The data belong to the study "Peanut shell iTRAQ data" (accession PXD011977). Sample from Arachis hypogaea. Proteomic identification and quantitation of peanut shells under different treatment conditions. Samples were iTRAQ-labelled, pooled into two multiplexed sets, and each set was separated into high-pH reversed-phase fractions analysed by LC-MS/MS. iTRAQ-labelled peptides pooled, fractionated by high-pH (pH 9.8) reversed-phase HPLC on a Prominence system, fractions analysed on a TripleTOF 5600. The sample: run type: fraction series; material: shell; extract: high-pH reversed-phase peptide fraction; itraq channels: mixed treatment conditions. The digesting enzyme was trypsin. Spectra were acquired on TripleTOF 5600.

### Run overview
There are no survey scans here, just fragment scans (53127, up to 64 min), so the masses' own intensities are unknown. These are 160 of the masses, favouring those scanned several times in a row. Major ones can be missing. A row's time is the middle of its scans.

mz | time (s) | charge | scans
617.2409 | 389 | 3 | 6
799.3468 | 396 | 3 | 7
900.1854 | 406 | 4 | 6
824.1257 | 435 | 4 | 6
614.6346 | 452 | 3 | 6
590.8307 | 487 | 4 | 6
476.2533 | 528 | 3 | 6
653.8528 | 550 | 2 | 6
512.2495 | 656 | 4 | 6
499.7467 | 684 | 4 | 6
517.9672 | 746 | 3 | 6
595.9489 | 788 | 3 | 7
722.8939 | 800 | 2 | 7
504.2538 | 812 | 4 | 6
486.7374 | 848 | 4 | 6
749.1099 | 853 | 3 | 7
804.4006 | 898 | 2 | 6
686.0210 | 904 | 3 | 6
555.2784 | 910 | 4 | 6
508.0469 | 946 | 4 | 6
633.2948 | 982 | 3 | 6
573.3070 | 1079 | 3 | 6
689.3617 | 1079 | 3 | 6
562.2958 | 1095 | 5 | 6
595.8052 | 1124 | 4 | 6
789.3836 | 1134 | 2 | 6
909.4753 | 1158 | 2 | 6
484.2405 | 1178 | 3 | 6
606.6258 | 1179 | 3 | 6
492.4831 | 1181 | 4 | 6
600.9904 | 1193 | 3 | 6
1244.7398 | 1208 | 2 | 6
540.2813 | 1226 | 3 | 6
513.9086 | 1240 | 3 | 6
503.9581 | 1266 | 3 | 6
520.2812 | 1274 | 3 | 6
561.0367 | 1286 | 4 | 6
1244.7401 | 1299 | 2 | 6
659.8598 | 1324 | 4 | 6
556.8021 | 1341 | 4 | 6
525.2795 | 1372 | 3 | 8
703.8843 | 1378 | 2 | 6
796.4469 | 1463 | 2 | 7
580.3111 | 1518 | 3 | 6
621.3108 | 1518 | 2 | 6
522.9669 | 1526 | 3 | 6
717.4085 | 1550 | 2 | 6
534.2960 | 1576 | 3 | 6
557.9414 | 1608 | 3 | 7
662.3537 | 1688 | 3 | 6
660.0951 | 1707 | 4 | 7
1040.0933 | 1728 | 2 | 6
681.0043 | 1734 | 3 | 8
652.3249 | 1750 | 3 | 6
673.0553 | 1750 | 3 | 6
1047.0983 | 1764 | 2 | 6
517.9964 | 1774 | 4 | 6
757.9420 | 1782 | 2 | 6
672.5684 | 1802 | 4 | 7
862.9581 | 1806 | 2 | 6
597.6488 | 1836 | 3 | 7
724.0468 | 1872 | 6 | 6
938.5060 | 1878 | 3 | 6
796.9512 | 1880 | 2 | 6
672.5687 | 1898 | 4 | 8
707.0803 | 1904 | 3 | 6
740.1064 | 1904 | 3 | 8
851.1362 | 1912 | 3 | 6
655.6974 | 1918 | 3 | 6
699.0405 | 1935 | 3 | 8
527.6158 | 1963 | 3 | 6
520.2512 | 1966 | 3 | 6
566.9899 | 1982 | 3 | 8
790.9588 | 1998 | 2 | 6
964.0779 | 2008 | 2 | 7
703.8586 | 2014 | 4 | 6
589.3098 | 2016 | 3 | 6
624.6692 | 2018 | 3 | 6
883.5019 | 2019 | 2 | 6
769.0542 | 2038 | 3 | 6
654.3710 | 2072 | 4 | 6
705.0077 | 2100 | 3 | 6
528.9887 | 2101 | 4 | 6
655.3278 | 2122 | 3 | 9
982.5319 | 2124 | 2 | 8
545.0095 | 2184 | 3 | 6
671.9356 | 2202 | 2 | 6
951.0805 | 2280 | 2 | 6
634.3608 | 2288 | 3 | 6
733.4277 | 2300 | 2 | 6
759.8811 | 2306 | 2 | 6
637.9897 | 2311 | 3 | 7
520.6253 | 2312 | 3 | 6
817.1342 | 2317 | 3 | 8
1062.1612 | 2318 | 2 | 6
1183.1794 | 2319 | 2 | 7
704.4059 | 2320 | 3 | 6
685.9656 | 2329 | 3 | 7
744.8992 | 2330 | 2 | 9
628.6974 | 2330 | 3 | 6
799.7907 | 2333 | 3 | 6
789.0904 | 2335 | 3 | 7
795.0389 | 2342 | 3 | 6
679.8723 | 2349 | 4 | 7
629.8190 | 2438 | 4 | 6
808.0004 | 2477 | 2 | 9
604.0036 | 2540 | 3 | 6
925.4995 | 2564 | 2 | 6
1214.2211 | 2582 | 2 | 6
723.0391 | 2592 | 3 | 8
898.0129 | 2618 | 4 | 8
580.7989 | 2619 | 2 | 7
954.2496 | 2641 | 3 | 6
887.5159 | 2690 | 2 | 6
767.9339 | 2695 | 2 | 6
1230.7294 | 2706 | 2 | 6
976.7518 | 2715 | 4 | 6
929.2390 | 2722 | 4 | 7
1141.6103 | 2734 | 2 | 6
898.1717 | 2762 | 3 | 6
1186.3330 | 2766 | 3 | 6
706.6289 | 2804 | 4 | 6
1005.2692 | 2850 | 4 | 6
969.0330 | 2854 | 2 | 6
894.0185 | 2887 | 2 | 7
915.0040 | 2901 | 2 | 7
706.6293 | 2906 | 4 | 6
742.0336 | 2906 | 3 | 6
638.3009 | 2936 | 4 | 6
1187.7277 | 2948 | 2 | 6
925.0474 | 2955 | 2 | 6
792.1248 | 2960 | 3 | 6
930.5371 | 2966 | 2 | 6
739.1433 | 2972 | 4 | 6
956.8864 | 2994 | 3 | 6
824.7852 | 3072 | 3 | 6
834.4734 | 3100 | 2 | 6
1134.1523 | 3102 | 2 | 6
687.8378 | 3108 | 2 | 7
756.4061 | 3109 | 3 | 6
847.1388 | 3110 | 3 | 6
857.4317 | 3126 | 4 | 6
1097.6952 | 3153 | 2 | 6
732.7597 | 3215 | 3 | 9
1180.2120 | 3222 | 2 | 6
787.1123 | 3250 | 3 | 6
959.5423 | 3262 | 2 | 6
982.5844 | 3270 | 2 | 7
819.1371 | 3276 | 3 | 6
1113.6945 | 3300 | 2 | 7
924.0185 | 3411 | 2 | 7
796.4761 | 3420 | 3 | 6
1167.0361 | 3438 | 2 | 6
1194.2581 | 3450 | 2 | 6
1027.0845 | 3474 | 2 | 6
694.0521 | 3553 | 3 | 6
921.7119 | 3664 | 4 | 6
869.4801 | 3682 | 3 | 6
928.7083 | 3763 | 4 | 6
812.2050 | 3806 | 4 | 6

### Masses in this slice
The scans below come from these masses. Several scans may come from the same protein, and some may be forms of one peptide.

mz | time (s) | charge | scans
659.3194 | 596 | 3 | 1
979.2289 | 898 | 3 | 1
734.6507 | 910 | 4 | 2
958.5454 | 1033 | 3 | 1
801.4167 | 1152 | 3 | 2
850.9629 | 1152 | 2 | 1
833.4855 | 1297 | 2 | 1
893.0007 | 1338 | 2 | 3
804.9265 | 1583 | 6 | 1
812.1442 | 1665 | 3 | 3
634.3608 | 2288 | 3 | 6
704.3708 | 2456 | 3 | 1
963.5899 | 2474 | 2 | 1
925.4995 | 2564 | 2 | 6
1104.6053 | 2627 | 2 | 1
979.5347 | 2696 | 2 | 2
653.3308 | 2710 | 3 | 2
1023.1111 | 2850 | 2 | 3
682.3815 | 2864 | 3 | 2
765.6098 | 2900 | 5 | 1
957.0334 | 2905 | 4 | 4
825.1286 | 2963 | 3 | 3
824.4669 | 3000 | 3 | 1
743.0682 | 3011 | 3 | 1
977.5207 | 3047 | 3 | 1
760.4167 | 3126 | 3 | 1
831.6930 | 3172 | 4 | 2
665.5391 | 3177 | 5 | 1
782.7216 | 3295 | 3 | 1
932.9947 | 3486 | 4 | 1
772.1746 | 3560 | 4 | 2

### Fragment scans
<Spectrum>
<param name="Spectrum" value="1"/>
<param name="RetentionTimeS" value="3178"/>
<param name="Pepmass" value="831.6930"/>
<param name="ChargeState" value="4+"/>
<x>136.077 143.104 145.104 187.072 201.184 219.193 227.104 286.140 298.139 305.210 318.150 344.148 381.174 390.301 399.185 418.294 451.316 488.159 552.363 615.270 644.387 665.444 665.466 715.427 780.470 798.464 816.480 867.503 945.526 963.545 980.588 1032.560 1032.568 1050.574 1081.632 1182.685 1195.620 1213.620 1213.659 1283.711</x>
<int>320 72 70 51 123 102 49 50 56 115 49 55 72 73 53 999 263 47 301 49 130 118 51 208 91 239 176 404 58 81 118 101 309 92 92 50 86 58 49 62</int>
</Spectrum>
Ions assigned: 451.316 is y1 +K(+304.21) | 552.363 is y2 +T | 665.444 is y3 +L | 780.470 is y4 +D | 867.503 is y5 +S | 980.588 is y6 +I | 1081.632 is y7 +T | 1182.685 is y8 +T | 1283.711 is y9 +T | 418.294 is b1 +(+304.21)-L | 644.387 is b3 +PE | 715.427 is b4 +A | 816.480 is b5 +T | 963.545 is b6 +F | 1050.574 is b7 +S | 1213.620 is b8 +Y | 798.464 is b5-H2O | 945.526 is b6-H2O | 1032.568 is b7-H2O | 1195.620 is b8-H2O | 390.301 is a1 | 187.072 is internal DA | 286.140 is internal GEV | 298.139 is internal PEA | 399.185 is internal PEAT | 136.077 is Y immonium | 305.210 is tag ion
Best hit: (+304.21)-LPEATFSYLDDAGEVQTTTISDLTK(+304.21)
Confidence in the match: 99%
Other contenders: -

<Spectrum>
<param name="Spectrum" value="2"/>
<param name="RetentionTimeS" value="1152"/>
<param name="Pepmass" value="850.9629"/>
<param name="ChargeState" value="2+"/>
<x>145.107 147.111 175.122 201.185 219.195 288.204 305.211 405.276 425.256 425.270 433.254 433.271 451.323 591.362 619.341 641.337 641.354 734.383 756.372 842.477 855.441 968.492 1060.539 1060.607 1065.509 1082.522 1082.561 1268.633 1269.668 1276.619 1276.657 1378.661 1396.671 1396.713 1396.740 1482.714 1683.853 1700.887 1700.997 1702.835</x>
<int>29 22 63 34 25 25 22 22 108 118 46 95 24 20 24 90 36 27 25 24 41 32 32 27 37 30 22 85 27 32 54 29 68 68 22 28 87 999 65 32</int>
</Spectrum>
Ions assigned: 175.122 is y1 +R | 288.204 is y2 +L | 425.256 is y3 +H | 641.337 is y5 +TD | 756.372 is y6 +D | 855.441 is y7 +V | 1082.561 is y9 +NL | 1268.633 is y10 +W | 433.271 is b1 +(+304.21)-Q | 619.341 is b2 +W | 1276.657 is b8 | 1396.671 is b9-NH3 | 405.276 is a1 | 591.362 is a2 | 305.211 is tag ion
Best hit: (+304.21)-QWNLVDTDHLR
Confidence in the match: 99%
Other contenders: -

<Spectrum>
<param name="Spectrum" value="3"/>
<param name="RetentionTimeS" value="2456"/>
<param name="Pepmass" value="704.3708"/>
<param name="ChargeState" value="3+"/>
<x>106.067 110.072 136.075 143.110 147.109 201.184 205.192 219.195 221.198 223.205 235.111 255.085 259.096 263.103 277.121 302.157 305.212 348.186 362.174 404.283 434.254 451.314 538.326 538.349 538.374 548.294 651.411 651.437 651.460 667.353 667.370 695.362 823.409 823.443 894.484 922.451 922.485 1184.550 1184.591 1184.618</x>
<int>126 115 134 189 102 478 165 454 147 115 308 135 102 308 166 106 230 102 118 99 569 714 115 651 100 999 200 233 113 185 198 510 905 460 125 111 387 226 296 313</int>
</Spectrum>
Ions assigned: 451.314 is y1 +K(+304.21) | 538.349 is y2 +S | 651.437 is y3 +L | 434.254 is b1 +(+304.21)-E | 548.294 is b2 +N | 695.362 is b3 +F | 823.409 is b4 +Q | 922.485 is b5 +V | 1184.591 is b7 +FD | 667.370 is a3 | 263.103 is internal FD | 305.212 is tag ion
Best hit: (+304.21)-ENFQVFDFELSK(+304.21)
Confidence in the match: 99%
Other contenders: -

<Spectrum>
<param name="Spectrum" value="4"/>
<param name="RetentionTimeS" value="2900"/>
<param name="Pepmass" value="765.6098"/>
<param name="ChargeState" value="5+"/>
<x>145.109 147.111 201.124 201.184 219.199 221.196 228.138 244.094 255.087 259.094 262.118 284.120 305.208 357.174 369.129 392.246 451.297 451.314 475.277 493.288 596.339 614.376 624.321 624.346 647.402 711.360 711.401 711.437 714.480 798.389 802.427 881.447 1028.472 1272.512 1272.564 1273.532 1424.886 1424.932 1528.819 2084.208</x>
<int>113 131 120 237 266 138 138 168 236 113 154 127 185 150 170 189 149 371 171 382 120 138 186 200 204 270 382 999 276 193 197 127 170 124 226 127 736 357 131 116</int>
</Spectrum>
Ions assigned: 451.314 is y1 +K(+304.21) | 614.376 is y2 +Y | 711.437 is y3 +P | 1424.886 is y7 | 2084.208 is y13 | 392.246 is b1 +(+304.21)-S | 493.288 is b2 +T | 624.321 is b3 +M | 711.360 is b4 +S | 798.389 is b5 +S | 1028.472 is b7 +TE | 475.277 is b2-H2O | 881.447 is b6-H2O | 596.339 is a3 | 262.118 is internal FN | 284.120 is internal DPA | 357.174 is internal ENL | 305.208 is tag ion
Best hit: (+304.21)-STMSSTEENLENIAIFNVDPALK(+304.21)PYK(+304.21)
Confidence in the match: 90%
Other contenders: -

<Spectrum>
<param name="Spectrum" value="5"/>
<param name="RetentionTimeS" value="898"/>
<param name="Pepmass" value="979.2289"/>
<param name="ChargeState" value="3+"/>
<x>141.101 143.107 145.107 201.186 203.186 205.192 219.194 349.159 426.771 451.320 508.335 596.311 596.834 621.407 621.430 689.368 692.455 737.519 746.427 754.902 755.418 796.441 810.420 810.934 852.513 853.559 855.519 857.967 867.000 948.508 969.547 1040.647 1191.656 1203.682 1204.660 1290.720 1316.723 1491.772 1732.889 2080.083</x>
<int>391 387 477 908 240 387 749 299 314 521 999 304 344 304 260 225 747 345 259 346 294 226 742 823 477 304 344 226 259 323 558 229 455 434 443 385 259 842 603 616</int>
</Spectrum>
Ions assigned: 451.320 is y1 +K(+304.21) | 508.335 is y2 +G | 621.430 is y3 +I | 692.455 is y4 +A | 855.519 is y5 +Y | 1203.682 is y8 +YAN | 737.519 is b1 +(+304.21)-K(+304.21) | 426.771 is b2(2+) +D | 1191.656 is b5 +HSD | 1290.720 is b6 +V | 1491.772 is b8 +SN | 810.420 is b9(2+) +Q | 948.508 is b11(2+) +LY | 857.967 is b10-H2O(2+)
Best hit: (+304.21)-K(+304.21)DHSDVSNQLYANYAIGK(+304.21)
Confidence in the match: 99%
Other contenders: -

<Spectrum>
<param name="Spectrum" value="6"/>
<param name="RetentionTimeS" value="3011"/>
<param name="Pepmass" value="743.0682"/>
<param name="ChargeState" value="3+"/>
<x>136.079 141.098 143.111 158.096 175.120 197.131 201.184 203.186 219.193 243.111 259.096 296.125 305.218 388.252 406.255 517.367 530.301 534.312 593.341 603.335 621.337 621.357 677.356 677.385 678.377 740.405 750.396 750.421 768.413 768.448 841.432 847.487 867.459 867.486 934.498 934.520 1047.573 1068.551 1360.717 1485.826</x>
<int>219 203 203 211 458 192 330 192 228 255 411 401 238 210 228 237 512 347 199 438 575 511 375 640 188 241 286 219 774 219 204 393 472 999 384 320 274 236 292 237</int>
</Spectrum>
Ions assigned: 175.120 is y1 +R | 530.301 is y5 | 677.385 is y6 +F | 847.487 is y8 +GI | 934.520 is y9 +S | 1360.717 is y13 | 406.255 is b1 +(+304.21)-T | 534.312 is b2 +Q | 621.357 is b3 +S | 768.413 is b4 +F | 867.486 is b5 +V | 158.096 is y1-NH3 | 603.335 is b3-H2O | 750.421 is b4-H2O
Best hit: (+304.21)-TQSFVPSELSGIFGGQLR
Confidence in the match: 99%
Other contenders: -

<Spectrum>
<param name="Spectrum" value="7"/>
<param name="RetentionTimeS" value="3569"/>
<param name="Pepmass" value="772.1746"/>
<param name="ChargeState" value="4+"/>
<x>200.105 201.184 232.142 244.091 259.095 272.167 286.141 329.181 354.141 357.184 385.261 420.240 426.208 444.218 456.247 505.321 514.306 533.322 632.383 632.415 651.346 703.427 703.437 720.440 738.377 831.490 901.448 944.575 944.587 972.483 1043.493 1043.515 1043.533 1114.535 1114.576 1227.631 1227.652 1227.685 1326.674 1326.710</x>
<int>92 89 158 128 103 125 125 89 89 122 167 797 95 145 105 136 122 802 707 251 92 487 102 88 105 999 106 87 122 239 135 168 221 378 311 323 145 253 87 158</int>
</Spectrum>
Ions assigned: 272.167 is y2 +PR | 385.261 is y3 +L | 514.306 is y4 +E | 651.346 is y5 +H | 738.377 is y6 +S | 901.448 is y7 +Y | 972.483 is y8 +A | 1043.533 is y9 +A | 1114.576 is y10 +A | 1227.652 is y11 +L | 1326.710 is y12 +V | 420.240 is b1 +(+304.21)-D | 533.322 is b2 +I | 632.383 is b3 +V | 703.427 is b4 +A | 831.490 is b5 +Q | 944.575 is b6 +I | 505.321 is a2 | 244.091 is internal AGD | 286.141 is internal GDI | 329.181 is internal SIAG | 354.141 is internal SHE
Best hit: (+304.21)-DIVAQITSASIAGDIVLAAAYSHELPR
Confidence in the match: 99%
Other contenders: -

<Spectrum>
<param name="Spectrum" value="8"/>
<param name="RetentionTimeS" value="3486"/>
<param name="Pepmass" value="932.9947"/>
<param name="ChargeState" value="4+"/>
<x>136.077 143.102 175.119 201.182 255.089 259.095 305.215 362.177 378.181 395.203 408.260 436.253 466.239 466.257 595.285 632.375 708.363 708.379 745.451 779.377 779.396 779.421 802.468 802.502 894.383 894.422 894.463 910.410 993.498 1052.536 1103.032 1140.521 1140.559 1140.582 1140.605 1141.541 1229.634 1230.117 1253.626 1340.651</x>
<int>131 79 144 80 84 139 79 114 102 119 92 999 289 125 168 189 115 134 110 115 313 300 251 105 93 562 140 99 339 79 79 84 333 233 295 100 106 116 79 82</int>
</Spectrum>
Ions assigned: 175.119 is y1 +R | 395.203 is y3 +GY | 466.239 is y4 +A | 595.285 is y5 +E | 708.363 is y6 +I | 779.396 is y7 +A | 894.422 is y8 +D | 993.498 is y9 +V | 1140.559 is y10 +F | 436.253 is b1 +(+304.21)-M | 632.375 is b3 +PV | 745.451 is b4 +L | 802.468 is b5 +G | 1052.536 is b17(2+) | 1103.032 is b18(2+) +T | 378.181 is y3-NH3 | 1229.634 is b21-H2O(2+) | 1230.117 is b21-NH3(2+) | 408.260 is a1 | 136.077 is Y immonium
Best hit: (+304.21)-MPVLGMGTSVENRPSNETLASIFVDAIEAGYR
Confidence in the match: 90%
Other contenders: -

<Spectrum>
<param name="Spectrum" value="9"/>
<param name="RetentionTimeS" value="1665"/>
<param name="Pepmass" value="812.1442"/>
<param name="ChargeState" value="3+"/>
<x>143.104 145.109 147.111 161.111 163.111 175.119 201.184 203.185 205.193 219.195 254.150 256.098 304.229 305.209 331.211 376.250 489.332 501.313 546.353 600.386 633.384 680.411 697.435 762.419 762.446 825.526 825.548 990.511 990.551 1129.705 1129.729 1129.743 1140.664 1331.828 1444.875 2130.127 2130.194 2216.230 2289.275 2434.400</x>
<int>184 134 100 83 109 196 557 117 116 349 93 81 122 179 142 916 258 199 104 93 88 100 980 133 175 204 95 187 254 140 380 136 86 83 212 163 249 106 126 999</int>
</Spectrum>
Ions assigned: 175.119 is y1 +R | 331.211 is y3 +GV | 501.313 is y5 +GL | 600.386 is y6 +V | 697.435 is y7 +P | 1129.729 is y8 +K(+304.21) | 1444.875 is y11 +LSD | 376.250 is b1 +(+304.21)-A | 489.332 is b2 +I | 546.353 is b3 +G | 633.384 is b4 +S | 762.419 is b5 +E | 990.551 is b7 +LD | 680.411 is y7-NH3 | 2434.400 is parent | 254.150 is internal PVG | 305.209 is tag ion
Best hit: (+304.21)-AIGSELDLSDK(+304.21)PVGLGVR
Confidence in the match: 99%
Other contenders: -

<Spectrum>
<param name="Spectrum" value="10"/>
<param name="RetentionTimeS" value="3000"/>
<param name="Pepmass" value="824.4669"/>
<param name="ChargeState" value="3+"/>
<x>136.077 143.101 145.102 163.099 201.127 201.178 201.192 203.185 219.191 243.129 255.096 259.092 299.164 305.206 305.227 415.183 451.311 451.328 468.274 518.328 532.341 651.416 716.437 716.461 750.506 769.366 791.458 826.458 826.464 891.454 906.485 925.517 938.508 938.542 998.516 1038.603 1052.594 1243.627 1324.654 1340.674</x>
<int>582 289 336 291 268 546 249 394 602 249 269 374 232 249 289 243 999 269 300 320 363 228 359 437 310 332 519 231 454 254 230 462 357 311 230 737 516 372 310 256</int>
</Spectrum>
Ions assigned: 451.311 is y1 +K(+304.21) | 906.485 is y4 +EYY | 826.458 is b5 | 925.517 is b6 +V | 1038.603 is b7 +I | 136.077 is Y immonium
Best hit: (+304.21)-TVSYAVIEGDLLEYYK(+304.21)
Confidence in the match: 65%
Other contenders: other (35%)

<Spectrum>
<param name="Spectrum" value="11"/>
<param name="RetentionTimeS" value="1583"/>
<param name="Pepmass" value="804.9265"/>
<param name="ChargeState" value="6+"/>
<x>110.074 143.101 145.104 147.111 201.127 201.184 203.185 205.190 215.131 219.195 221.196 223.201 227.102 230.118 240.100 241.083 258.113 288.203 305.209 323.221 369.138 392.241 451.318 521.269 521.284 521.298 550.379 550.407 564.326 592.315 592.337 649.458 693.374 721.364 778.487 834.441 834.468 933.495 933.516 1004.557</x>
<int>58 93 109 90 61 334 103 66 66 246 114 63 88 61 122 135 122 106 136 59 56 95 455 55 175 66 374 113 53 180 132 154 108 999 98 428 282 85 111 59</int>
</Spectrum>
Ions assigned: 451.318 is y1 +K(+304.21) | 550.379 is y2 +V | 649.458 is y3 +V | 778.487 is y4 +E | 392.241 is b1 +(+304.21)-S | 521.284 is b2 +E | 592.315 is b3 +A | 721.364 is b4 +E | 834.441 is b5 +L | 933.516 is b6 +V | 1004.557 is b7 +A | 564.326 is a3 | 227.102 is internal PE | 305.209 is tag ion
Best hit: (+304.21)-SEAELVATQLDK(+304.21)PEVEEETTREEPAEAAQEQEVVK(+304.21)
Confidence in the match: 90%
Other contenders: -

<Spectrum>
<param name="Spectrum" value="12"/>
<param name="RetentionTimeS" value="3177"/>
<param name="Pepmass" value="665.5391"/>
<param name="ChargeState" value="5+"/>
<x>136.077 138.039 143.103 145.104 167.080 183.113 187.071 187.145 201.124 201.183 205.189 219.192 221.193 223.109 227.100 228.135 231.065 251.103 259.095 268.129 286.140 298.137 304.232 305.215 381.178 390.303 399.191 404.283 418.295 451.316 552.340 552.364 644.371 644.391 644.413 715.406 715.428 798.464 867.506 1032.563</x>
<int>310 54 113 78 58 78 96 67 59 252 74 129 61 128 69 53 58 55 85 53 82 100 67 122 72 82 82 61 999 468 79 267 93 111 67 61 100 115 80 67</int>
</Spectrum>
The same neutral mass as scan 1, at another charge and at about the same time. The peaks in common include that scan's b1, b3, b4, y1, y2 and y5.
Ions assigned: 451.316 is y1 +K(+304.21) | 552.364 is y2 +T | 867.506 is y5 +SDL | 418.295 is b1 +(+304.21)-L | 644.391 is b3 +PE | 715.428 is b4 +A | 798.464 is b5-H2O | 1032.563 is b7-H2O | 390.303 is a1 | 183.113 is internal IS-H2O | 187.071 is internal DA | 201.124 is internal IS | 223.109 is internal SY-CO | 227.100 is internal PE | 228.135 is internal VQ | 251.103 is internal SY | 268.129 is internal GEV-H2O | 286.140 is internal GEV | 298.137 is internal PEA | 136.077 is Y immonium
Best hit: (+304.21)-LPEATFSYLDDAGEVQTTTISDLTK(+304.21)
Confidence in the match: 90%
Other contenders: -

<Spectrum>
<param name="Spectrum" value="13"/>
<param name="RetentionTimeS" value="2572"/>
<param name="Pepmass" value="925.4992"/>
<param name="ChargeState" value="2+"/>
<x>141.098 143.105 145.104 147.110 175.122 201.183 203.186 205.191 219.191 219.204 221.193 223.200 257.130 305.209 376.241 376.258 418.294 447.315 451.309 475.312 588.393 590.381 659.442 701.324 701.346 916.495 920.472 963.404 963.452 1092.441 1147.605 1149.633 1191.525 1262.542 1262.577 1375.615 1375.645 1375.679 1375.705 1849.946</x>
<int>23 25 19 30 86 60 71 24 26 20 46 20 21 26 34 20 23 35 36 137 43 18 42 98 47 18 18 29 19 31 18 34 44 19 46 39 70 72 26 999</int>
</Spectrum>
Ions assigned: 1191.525 is y11 | 1262.577 is y12 +A | 1375.679 is y13 +I | 475.312 is b2 +(+304.21)-VA | 588.393 is b3 +I | 659.442 is b4 +A | 447.315 is a2 | 916.495 is parent-H2O(2+) | 305.209 is tag ion
Best hit: (+304.21)-VAIAVTDGSVLGFHC(+57.02)
Confidence in the match: 40%
Other contenders: other (60%)

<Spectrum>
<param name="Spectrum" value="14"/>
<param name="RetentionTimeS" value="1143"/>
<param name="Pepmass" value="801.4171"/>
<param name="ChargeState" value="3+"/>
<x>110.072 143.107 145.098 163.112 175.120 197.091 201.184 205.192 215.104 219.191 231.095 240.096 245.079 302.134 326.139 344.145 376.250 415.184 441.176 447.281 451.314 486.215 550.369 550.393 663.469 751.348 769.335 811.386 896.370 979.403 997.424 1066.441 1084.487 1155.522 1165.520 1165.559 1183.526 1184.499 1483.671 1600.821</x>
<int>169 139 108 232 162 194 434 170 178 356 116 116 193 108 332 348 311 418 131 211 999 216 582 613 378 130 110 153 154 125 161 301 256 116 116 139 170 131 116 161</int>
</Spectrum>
Ions assigned: 451.314 is y1 +K(+304.21) | 550.393 is y2 +V | 663.469 is y3 +I | 215.104 is b2 +(+42.01)-AT | 344.145 is b3 +E | 415.184 is b4 +A | 486.215 is b5 +A | 896.370 is b9 | 997.424 is b10 +T | 1183.526 is b12 +SV | 197.091 is b2-H2O | 326.139 is b3-H2O | 979.403 is b10-H2O | 1066.441 is b11-H2O | 1165.520 is b12-H2O | 1155.522 is a12 | 231.095 is internal TE | 245.079 is internal DE | 302.134 is internal TEA | 441.176 is internal SDHT | 110.072 is H immonium
Best hit: (+42.01)-ATEAAASDHTSVIADEQIVK(+304.21)
Confidence in the match: 99%
Other contenders: -

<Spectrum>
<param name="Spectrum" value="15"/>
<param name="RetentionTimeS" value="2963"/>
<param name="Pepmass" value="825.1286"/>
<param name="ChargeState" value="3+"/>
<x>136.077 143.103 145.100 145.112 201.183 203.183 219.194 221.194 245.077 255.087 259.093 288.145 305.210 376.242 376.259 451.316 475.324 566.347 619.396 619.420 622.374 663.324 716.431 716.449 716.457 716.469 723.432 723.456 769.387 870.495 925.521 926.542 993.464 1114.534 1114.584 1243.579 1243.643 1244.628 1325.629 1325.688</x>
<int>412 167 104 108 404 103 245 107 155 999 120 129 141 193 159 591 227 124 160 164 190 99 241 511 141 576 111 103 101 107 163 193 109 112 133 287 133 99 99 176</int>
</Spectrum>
Ions assigned: 451.316 is y1 +K(+304.21) | 925.521 is b6 | 136.077 is Y immonium | 305.210 is tag ion
Best hit: (+304.21)-TVSYAVIEGDLLEYYK(+304.21) picked at isotope +2
Confidence in the match: 45%
Other contenders: (+304.21)-TNC(+57.02)K(+304.21)AM(+15.99)LSVYLDK(+304.21) picked at isotope +2 (5%); other (50%)

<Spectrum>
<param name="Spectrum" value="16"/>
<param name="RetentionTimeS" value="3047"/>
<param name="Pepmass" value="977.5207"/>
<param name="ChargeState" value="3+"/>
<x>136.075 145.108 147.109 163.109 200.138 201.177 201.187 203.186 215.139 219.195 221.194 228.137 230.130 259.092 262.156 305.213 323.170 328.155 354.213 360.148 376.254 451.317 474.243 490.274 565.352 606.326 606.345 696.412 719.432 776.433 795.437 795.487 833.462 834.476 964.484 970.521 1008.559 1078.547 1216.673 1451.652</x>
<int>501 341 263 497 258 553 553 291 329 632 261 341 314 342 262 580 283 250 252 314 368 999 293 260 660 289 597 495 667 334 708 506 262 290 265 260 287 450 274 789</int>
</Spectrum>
Ions assigned: 451.317 is y1 +K(+304.21) | 565.352 is y2 +N | 696.412 is y3 +M | 376.254 is b1 +(+304.21)-A | 606.345 is b3 +TE | 719.432 is b4 +I | 776.433 is b5 +G | 833.462 is b6 +G | 1078.547 is b8 +MN | 1451.652 is b11 +DEE | 305.213 is tag ion
Best hit: (+304.21)-ATEIGGMNDEEINIMNVVMNK(+304.21)
Confidence in the match: 99%
Other contenders: -

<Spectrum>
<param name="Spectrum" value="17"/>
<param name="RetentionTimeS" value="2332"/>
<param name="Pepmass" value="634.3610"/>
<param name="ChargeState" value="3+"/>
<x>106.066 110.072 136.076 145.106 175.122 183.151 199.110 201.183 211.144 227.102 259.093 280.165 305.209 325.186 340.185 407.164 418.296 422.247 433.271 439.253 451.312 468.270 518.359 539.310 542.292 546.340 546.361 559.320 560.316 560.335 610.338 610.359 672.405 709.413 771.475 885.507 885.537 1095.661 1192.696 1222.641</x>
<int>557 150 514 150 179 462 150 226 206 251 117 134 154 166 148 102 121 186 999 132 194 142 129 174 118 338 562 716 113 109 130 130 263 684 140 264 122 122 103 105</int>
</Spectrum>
Ions assigned: 175.122 is y1 +R | 559.320 is y5 | 280.165 is y5(2+) | 672.405 is y6 +L | 771.475 is y7 +V | 885.507 is y8 +N | 1095.661 is y10 +PI | 1192.696 is y11 +P | 433.271 is b1 +(+304.21)-Q | 546.361 is b2 +I | 709.413 is b3 +Y | 542.292 is y5-NH3 | 518.359 is a2 | 183.151 is internal PI-CO | 211.144 is internal PI | 325.186 is internal PIN | 136.076 is Y immonium
Best hit: (+304.21)-QIYPPINVLPSLSR
Confidence in the match: 99%
Other contenders: -

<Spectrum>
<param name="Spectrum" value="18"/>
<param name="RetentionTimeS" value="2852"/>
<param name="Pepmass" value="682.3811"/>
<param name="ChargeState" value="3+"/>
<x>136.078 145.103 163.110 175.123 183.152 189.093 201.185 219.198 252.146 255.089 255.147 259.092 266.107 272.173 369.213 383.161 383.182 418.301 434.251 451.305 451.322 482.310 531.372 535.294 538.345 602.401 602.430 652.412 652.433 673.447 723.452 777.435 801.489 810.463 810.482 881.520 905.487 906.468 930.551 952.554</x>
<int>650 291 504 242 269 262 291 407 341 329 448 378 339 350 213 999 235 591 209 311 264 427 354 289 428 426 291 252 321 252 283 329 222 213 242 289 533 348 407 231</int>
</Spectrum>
Ions assigned: 272.173 is y2 +PR | 482.310 is y4 +PI | 652.412 is y6 +GL | 723.452 is y7 +A | 810.482 is y8 +S | 881.520 is y9 +A | 952.554 is y10 +A | 418.301 is b1 +(+304.21)-L | 531.372 is b2 +L | 673.447 is b4 +AA | 930.551 is b6 +QE | 255.147 is y2-NH3 | 136.078 is Y immonium
Best hit: (+304.21)-LLAAQEYAASAGLPIPR
Confidence in the match: 99%
Other contenders: -

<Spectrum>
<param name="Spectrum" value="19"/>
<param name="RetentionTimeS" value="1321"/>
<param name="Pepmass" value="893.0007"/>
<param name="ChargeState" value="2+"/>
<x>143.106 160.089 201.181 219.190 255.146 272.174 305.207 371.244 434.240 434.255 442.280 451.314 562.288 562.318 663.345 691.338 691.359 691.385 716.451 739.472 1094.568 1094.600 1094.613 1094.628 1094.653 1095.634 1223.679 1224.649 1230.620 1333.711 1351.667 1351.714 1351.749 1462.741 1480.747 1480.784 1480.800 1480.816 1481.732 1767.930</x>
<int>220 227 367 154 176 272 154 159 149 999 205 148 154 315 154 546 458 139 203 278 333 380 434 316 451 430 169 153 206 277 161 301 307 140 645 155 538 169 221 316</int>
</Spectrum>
Ions assigned: 272.174 is y2 +PR | 371.244 is y3 +V | 442.280 is y4 +A | 739.472 is y7 +ALI | 1094.613 is y10 +PEE | 1223.679 is y11 +E | 1351.714 is y12 +Q | 434.255 is b1 +(+304.21)-E | 562.318 is b2 +Q | 691.359 is b3 +E | 1230.620 is b8 | 255.146 is y2-NH3 | 1333.711 is y12-H2O
Best hit: (+304.21)-EQEPEEALIAVPR
Confidence in the match: 99%
Other contenders: -

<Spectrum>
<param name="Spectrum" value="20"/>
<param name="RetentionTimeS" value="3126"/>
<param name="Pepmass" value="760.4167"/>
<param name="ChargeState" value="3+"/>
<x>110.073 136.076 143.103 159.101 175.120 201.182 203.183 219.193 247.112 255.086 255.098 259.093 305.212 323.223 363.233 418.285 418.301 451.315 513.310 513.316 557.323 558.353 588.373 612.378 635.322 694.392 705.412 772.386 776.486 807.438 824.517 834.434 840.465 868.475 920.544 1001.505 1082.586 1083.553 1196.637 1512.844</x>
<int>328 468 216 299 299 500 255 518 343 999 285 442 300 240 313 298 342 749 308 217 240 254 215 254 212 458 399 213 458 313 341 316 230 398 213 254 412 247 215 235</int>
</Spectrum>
Ions assigned: 175.120 is y1 +R | 557.323 is y4 +WPV | 694.392 is y5 +H | 920.544 is y7 +LI | 418.301 is b1 +(+304.21)-L | 705.412 is b4 +GTE | 868.475 is b5 +Y | 1082.586 is b7 +VD | 558.353 is b3-H2O | 110.073 is H immonium | 136.076 is Y immonium | 305.212 is tag ion
Best hit: (+304.21)-LGTEYVDLYLIHWPVR picked at isotope +1
Confidence in the match: 99%
Other contenders: -

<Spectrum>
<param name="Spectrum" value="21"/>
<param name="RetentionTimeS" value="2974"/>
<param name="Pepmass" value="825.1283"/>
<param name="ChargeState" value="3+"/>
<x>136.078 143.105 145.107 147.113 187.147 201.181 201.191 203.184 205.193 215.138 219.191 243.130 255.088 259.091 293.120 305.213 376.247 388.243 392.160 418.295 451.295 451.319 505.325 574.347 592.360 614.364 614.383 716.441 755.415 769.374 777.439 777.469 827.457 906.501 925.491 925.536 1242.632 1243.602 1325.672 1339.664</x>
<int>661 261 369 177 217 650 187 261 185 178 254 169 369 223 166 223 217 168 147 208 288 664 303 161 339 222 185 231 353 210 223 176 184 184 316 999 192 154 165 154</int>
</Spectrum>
Ions assigned: 451.319 is y1 +K(+304.21) | 614.383 is y2 +Y | 777.439 is y3 +Y | 906.501 is y4 +E | 505.325 is b2 +(+304.21)-TV | 592.360 is b3 +S | 755.415 is b4 +Y | 925.536 is b6 +AV | 574.347 is b3-H2O | 136.078 is Y immonium | 305.213 is tag ion
Best hit: (+304.21)-TVSYAVIEGDLLEYYK(+304.21) picked at isotope +2
Confidence in the match: 99%
Other contenders: -

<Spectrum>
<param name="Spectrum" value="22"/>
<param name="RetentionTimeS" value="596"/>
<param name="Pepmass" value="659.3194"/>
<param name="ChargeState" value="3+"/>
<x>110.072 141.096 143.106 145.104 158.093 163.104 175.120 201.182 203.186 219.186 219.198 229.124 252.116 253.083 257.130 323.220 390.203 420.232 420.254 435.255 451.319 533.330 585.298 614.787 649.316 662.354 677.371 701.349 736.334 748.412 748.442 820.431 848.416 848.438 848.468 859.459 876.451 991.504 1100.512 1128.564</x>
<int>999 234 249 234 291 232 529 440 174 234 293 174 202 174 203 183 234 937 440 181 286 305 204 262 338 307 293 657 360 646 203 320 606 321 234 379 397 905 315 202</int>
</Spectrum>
Ions assigned: 175.120 is y1 +R | 677.371 is y6 | 748.412 is y7 +A | 876.451 is y8 +Q | 991.504 is y9 +D | 1128.564 is y10 +H | 420.232 is b1 +(+304.21)-D | 533.330 is b2 +L | 662.354 is b3 +E | 848.438 is b5 +GE | 1100.512 is b7 +HD | 614.787 is b8(2+) +Q | 158.093 is y1-NH3 | 859.459 is y8-NH3 | 820.431 is a5 | 110.072 is H immonium
Best hit: (+304.21)-DLEGEHDQAGQFVAR
Confidence in the match: 99%
Other contenders: -

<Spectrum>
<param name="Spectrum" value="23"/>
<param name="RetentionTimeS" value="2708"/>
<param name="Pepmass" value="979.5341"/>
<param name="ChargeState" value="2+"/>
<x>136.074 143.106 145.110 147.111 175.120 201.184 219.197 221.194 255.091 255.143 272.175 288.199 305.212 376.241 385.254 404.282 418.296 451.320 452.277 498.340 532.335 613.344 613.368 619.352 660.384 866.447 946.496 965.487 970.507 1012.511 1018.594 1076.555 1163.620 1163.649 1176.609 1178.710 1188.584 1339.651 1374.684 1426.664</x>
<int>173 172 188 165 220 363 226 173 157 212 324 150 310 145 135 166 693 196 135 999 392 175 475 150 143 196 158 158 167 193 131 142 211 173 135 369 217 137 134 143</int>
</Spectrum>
Ions assigned: 175.120 is y1 +R | 272.175 is y2 +P | 385.254 is y3 +L | 498.340 is y4 +I | 613.368 is y5 +D | 946.496 is y8 +FAD | 1176.609 is y10 +TE | 1339.651 is y11 +Y | 1426.664 is y12 +S | 418.296 is b1 +(+304.21)-I | 532.335 is b2 +N | 1012.511 is b6 | 255.143 is y2-NH3 | 866.447 is b5-NH3 | 970.507 is parent-H2O(2+) | 136.074 is Y immonium | 305.212 is tag ion
Best hit: (+304.21)-INSYTEFADDILPR
Confidence in the match: 99%
Other contenders: -

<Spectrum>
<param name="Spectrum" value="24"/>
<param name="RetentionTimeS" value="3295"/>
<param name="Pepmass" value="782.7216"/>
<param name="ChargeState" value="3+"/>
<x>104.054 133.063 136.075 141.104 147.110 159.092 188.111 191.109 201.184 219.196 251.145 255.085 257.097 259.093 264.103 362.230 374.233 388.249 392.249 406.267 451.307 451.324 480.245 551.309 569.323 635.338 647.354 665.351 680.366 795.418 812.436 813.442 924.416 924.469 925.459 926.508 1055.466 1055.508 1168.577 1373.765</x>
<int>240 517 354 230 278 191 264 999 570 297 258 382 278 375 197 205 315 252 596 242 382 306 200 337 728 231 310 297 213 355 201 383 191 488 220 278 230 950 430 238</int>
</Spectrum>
Ions assigned: 133.063 is y1 +N | 264.103 is y2 +M | 406.267 is b1 +(+304.21)-T | 569.323 is b2 +Y | 795.418 is b4 +PE | 924.469 is b5 +E | 1055.508 is b6 +M | 1168.577 is b7 +I | 551.309 is b2-H2O | 104.054 is M immonium | 136.075 is Y immonium
Best hit: (+304.21)-TYPEEMIQTGISTIDVMN
Confidence in the match: 90%
Other contenders: -

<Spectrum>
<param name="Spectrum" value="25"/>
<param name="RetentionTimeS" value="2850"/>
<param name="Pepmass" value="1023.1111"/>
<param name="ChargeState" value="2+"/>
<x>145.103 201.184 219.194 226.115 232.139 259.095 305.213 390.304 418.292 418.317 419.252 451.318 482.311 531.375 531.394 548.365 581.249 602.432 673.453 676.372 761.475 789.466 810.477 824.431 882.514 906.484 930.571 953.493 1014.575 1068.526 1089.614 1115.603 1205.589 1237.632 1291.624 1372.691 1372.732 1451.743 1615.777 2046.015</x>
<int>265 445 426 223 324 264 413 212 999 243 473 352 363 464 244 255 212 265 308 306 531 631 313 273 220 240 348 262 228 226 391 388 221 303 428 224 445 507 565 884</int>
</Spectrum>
Same neutral mass as scan 18, in a different charge state and at about the same time. The peaks in common include scan 18's b1, b2, b4, b6, y4 and y8.
Ions assigned: 482.311 is y4 | 810.477 is y8 | 1115.603 is y11 +YAA | 1372.732 is y13 +QE | 418.292 is b1 +(+304.21)-L | 531.375 is b2 +L | 673.453 is b4 +AA | 930.571 is b6 +QE | 390.304 is a1 | 1014.575 is parent-NH3(2+) | 305.213 is tag ion
Best hit: (+304.21)-LLAAQEYAASAGLPIPR
Confidence in the match: 90%
Other contenders: -

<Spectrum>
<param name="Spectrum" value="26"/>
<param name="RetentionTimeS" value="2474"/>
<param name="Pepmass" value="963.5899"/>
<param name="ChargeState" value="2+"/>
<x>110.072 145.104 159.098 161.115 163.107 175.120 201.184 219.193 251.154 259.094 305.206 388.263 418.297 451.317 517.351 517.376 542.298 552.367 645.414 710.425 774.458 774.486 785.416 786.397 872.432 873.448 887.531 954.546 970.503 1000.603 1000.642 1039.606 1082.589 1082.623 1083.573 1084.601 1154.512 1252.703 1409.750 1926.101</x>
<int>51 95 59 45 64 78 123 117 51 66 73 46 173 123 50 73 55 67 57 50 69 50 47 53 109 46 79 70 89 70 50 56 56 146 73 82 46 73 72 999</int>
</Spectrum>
Ions assigned: 451.317 is y1 +K(+304.21) | 552.367 is y2 +T | 710.425 is y4 +GT | 1039.606 is y7 +ISE | 418.297 is b1 +(+304.21)-L | 645.414 is b3 +VQ | 774.458 is b4 +E | 1000.642 is b6 +II
Best hit: (+304.21)-LVQEIISEGTTK(+304.21)
Confidence in the match: 99%
Other contenders: -

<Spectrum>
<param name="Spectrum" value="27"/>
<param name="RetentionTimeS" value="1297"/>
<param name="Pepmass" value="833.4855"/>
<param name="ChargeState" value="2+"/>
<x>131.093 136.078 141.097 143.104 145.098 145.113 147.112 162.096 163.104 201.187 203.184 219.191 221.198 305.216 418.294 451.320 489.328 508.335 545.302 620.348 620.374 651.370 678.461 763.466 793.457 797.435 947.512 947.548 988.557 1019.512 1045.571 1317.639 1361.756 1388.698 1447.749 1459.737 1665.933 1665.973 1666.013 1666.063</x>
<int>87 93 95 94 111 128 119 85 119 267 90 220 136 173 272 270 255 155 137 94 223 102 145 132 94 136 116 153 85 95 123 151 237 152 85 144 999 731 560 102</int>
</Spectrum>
Ions assigned: 451.320 is y1 +K(+304.21) | 508.335 is y2 +G | 793.457 is y5 +N(+0.98)GI | 947.548 is y7 +GP | 418.294 is b1 +(+304.21)-I | 489.328 is b2 +A | 620.374 is b3 +M | 988.557 is b7 | 1045.571 is b8 +G | 1665.973 is parent
Best hit: (+304.21)-IAMVGPN(+0.98)GIGK(+304.21)
Confidence in the match: 95%
Other contenders: -

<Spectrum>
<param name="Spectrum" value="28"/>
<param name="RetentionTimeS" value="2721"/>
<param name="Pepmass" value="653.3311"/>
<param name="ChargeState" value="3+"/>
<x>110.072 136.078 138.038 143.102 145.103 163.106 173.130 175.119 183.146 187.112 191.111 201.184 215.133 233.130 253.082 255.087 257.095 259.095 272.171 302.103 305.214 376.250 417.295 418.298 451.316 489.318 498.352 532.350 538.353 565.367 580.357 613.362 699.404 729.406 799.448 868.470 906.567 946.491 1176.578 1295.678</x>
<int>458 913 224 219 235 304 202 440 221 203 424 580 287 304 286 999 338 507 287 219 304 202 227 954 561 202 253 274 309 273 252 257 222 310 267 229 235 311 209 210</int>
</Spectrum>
Same neutral mass as scan 23, in a different charge state and at about the same time. Recurring here: scan 23's b1, y1, y2, y5 and y8.
Ions assigned: 175.119 is y1 +R | 272.171 is y2 +P | 613.362 is y5 +DIL | 946.491 is y8 +FAD | 1176.578 is y10 +TE | 418.298 is b1 +(+304.21)-I | 532.350 is b2 +N | 136.078 is Y immonium | 305.214 is tag ion
Best hit: (+304.21)-INSYTEFADDILPR
Confidence in the match: 99%
Other contenders: -

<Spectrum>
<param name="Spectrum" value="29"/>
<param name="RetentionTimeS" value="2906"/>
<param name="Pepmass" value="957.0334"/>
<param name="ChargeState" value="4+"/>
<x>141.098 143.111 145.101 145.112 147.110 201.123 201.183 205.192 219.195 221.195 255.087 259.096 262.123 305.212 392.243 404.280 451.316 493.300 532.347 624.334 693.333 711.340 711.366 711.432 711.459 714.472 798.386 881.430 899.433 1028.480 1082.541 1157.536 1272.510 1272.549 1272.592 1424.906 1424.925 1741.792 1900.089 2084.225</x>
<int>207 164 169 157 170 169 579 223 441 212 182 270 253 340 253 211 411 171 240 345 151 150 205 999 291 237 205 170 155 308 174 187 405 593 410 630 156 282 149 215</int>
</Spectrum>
Ions assigned: 451.316 is y1 +K(+304.21) | 711.432 is y3 +PY | 1424.906 is y7 | 1900.089 is y11 | 2084.225 is y13 +AI | 392.243 is b1 +(+304.21)-S | 493.300 is b2 +T | 624.334 is b3 +M | 711.366 is b4 +S | 798.386 is b5 +S | 899.433 is b6 +T | 1028.480 is b7 +E | 1157.536 is b8 +E | 1272.549 is b9 +D | 1741.792 is b13 | 881.430 is b6-H2O | 305.212 is tag ion
Best hit: (+304.21)-STMSSTEEDLENIAIFNVDPALK(+304.21)PYK(+304.21)
Confidence in the match: 99%
Other contenders: -

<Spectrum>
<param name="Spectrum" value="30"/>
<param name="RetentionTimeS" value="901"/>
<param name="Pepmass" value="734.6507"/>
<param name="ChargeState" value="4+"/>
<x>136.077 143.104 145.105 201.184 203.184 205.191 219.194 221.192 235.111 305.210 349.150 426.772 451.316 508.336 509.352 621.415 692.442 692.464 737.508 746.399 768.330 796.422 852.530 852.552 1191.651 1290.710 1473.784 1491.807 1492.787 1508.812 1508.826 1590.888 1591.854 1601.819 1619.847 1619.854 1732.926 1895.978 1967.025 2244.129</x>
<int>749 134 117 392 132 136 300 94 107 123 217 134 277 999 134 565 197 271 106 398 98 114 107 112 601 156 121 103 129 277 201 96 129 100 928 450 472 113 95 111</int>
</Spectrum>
The same neutral mass as scan 5, in a different charge state and at about the same time. The peaks in common include that scan's b1, b2(2+), b5, b6, y1, y2 and y4.
Ions assigned: 451.316 is y1 +K(+304.21) | 508.336 is y2 +G | 621.415 is y3 +I | 692.464 is y4 +A | 737.508 is b1 +(+304.21)-K(+304.21) | 852.530 is b2 +D | 426.772 is b2(2+) | 1191.651 is b5 +HSD | 1290.710 is b6 +V | 1491.807 is b8 +SN | 746.399 is b8(2+) | 1619.854 is b9 +Q | 1732.926 is b10 +L | 1895.978 is b11 +Y | 1967.025 is b12 +A | 2244.129 is b14 +NY | 1473.784 is b8-H2O | 1601.819 is b9-H2O | 1591.854 is a9 | 349.150 is internal YAN | 136.077 is Y immonium | 305.210 is tag ion
Best hit: (+304.21)-K(+304.21)DHSDVSNQLYANYAIGK(+304.21)
Confidence in the match: 99%
Other contenders: -

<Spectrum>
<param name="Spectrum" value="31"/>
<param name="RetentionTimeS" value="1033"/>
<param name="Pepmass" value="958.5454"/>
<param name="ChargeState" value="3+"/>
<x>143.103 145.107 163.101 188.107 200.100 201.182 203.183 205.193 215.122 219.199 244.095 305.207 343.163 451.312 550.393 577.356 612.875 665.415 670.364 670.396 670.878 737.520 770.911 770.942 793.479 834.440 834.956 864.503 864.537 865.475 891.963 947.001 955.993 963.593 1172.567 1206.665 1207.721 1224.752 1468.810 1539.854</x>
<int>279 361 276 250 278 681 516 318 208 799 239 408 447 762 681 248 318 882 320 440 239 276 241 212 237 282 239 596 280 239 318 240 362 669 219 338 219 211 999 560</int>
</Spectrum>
Ions assigned: 451.312 is y1 +K(+304.21) | 550.393 is y2 +V | 665.415 is y3 +D | 793.479 is y4 +Q | 864.503 is y5 +A | 963.593 is y6 +V | 1206.665 is y8 +NE | 737.520 is b1 +(+304.21)-K(+304.21) | 577.356 is b5(2+) | 1224.752 is b6 +A | 612.875 is b6(2+) | 670.396 is b7(2+) +D | 1468.810 is b8 +E | 1539.854 is b9 +A | 834.440 is b10(2+) +Q | 955.993 is b12(2+) +NE | 1207.721 is b6-NH3 | 947.001 is b12-H2O(2+) | 244.095 is internal NE | 343.163 is internal NEV
Best hit: (+304.21)-K(+304.21)ETSVADEAQNEVAQDVK(+304.21)
Confidence in the match: 99%
Other contenders: -

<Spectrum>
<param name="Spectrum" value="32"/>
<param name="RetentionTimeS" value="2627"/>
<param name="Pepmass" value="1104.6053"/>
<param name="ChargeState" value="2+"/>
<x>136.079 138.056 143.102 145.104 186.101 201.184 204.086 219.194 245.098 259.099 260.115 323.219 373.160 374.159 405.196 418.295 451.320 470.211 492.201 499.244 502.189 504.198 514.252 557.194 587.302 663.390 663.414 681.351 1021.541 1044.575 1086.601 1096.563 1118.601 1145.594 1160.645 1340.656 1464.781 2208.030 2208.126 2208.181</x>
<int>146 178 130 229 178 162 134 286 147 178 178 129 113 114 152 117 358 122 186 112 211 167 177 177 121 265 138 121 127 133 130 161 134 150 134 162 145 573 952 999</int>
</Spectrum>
Ions assigned: -
Best hit: no peptide assigned

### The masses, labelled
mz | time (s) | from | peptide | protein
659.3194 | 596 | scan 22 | (+304.21)-DLEGEHDQAGQFVAR | J domain-containing protein (A0A445C2B4)
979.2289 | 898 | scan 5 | (+304.21)-K(+304.21)DHSDVSNQLYANYAIGK(+304.21) | Vacuolar proton pump subunit B (A0A445BE58)
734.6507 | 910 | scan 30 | (+304.21)-K(+304.21)DHSDVSNQLYANYAIGK(+304.21) | Vacuolar proton pump subunit B (A0A445BE58)
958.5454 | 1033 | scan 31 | (+304.21)-K(+304.21)ETSVADEAQNEVAQDVK(+304.21) | Root-knot resistance protein (A0A6B9V813)
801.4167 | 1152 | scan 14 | (+42.01)-ATEAAASDHTSVIADEQIVK(+304.21) | Root-knot resistance protein (A0A6B9V813)
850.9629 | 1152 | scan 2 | (+304.21)-QWNLVDTDHLR | 1,4-alpha-glucan-branching enzyme 1, chloroplastic/amyloplastic (A0A445CD40)
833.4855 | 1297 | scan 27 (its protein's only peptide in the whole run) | (+304.21)-IAMVGPN(+0.98)GIGK(+304.21) | ABC transporter domain-containing protein (A0A445BQQ8) (rests on one peptide)
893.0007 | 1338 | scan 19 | (+304.21)-EQEPEEALIAVPR | Root-knot resistance protein (A0A6B9V813)
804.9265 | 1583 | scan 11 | (+304.21)-SEAELVATQLDK(+304.21)PEVEEETTREEPAEAAQEQEVVK(+304.21) | a variant or close relative of Root-knot resistance protein (A0A6B9V813)
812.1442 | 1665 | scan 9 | (+304.21)-AIGSELDLSDK(+304.21)PVGLGVR | Glutaredoxin-dependent peroxiredoxin (A0A444Y8S7)
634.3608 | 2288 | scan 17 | (+304.21)-QIYPPINVLPSLSR | Vacuolar proton pump subunit B (A0A445BE58)
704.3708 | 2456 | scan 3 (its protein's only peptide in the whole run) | (+304.21)-ENFQVFDFELSK(+304.21) | NADP-dependent oxidoreductase domain-containing protein (A0A445A8S3) (rests on one peptide)
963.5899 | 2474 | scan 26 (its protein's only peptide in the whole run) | (+304.21)-LVQEIISEGTTK(+304.21) | Bifunctional dihydrofolate reductase-thymidylate synthase (A0A445A8S9) (rests on one peptide)
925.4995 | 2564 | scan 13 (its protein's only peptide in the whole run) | (+304.21)-VAIAVTDGSVLGFHC(+57.02) (only a guess) | Late embryogenesis abundant protein LEA-2 subgroup domain-containing protein (A0A445DUM0), if the peptide is right (rests on one peptide)
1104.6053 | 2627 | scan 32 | no label | -
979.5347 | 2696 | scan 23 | (+304.21)-INSYTEFADDILPR | 1,4-alpha-glucan-branching enzyme 1, chloroplastic/amyloplastic (A0A445CD40)
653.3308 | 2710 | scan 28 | (+304.21)-INSYTEFADDILPR | 1,4-alpha-glucan-branching enzyme 1, chloroplastic/amyloplastic (A0A445CD40)
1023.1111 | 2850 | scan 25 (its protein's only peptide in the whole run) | (+304.21)-LLAAQEYAASAGLPIPR | 1-acylglycerol-3-phosphate O-acyltransferase (A0A444YHI0) (rests on one peptide)
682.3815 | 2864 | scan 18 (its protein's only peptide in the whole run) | (+304.21)-LLAAQEYAASAGLPIPR | 1-acylglycerol-3-phosphate O-acyltransferase (A0A444YHI0) (rests on one peptide)
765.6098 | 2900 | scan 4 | (+304.21)-STMSSTEENLENIAIFNVDPALK(+304.21)PYK(+304.21) | a variant or close relative of 1,4-alpha-glucan-branching enzyme 1, chloroplastic/amyloplastic (A0A445CD40)
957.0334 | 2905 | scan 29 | (+304.21)-STMSSTEEDLENIAIFNVDPALK(+304.21)PYK(+304.21) | 1,4-alpha-glucan-branching enzyme 1, chloroplastic/amyloplastic (A0A445CD40)
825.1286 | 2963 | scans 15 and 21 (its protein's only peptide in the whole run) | (+304.21)-TVSYAVIEGDLLEYYK(+304.21) picked at isotope +2 | Bet v I/Major latex protein domain-containing protein (A0A445D8I2) (rests on one peptide)
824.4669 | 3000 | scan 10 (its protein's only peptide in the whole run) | (+304.21)-TVSYAVIEGDLLEYYK(+304.21) (uncertain) | Bet v I/Major latex protein domain-containing protein (A0A445D8I2), if the peptide is right (rests on one peptide)
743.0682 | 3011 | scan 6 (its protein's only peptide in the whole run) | (+304.21)-TQSFVPSELSGIFGGQLR | Ubiquitin carboxyl-terminal hydrolase (A0A445E245) (rests on one peptide)
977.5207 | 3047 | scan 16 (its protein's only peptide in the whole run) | (+304.21)-ATEIGGMNDEEINIMNVVMNK(+304.21) | RRM domain-containing protein (A0A444YZR1) (rests on one peptide)
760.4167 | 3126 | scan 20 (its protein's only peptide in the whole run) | (+304.21)-LGTEYVDLYLIHWPVR picked at isotope +1 | NADP-dependent oxidoreductase domain-containing protein (A0A445D194) (rests on one peptide)
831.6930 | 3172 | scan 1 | (+304.21)-LPEATFSYLDDAGEVQTTTISDLTK(+304.21) | Glutaredoxin-dependent peroxiredoxin (A0A444Y8S7)
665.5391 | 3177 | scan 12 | (+304.21)-LPEATFSYLDDAGEVQTTTISDLTK(+304.21) | Glutaredoxin-dependent peroxiredoxin (A0A444Y8S7)
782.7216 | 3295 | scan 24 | (+304.21)-TYPEEMIQTGISTIDVMN | Vacuolar proton pump subunit B (A0A445BE58)
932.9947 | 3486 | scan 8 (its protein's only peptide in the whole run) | (+304.21)-MPVLGMGTSVENRPSNETLASIFVDAIEAGYR | NADP-dependent oxidoreductase domain-containing protein (A0A445D194) (rests on one peptide)
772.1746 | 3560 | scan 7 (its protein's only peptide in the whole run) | (+304.21)-DIVAQITSASIAGDIVLAAAYSHELPR | Large ribosomal subunit protein uL18 C-terminal eukaryotes domain-containing protein (A0A445ACF8) (rests on one peptide)

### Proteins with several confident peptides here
- Scans 1, 9 and 12: 2 peptides of Glutaredoxin-dependent peroxiredoxin (Ahy_B08g094400, A0A444Y8S7). These scans cover residues 77-101 and 178-195 of its 231 residues.
- Scans 2, 4, 23, 28 and 29: 4 peptides of 1,4-alpha-glucan-branching enzyme 1, chloroplastic/amyloplastic (Ahy_A07g034846, A0A445CD40) or of its close relatives.
- Scans 5, 17, 24 and 30: 3 peptides of Vacuolar proton pump subunit B (Ahy_A09g041904, A0A445BE58). These scans cover residues 137-154, 381-394 and 407-424 of its 557 residues.
- Scans 8 and 20: 2 peptides of NADP-dependent oxidoreductase domain-containing protein (Ahy_A05g022678, A0A445D194). These scans cover residues 17-48 and 108-123 of its 627 residues.
- Scans 11, 14, 19 and 31: 4 peptides of Root-knot resistance protein (DS421_19g650280, A0A6B9V813) or of its close relatives.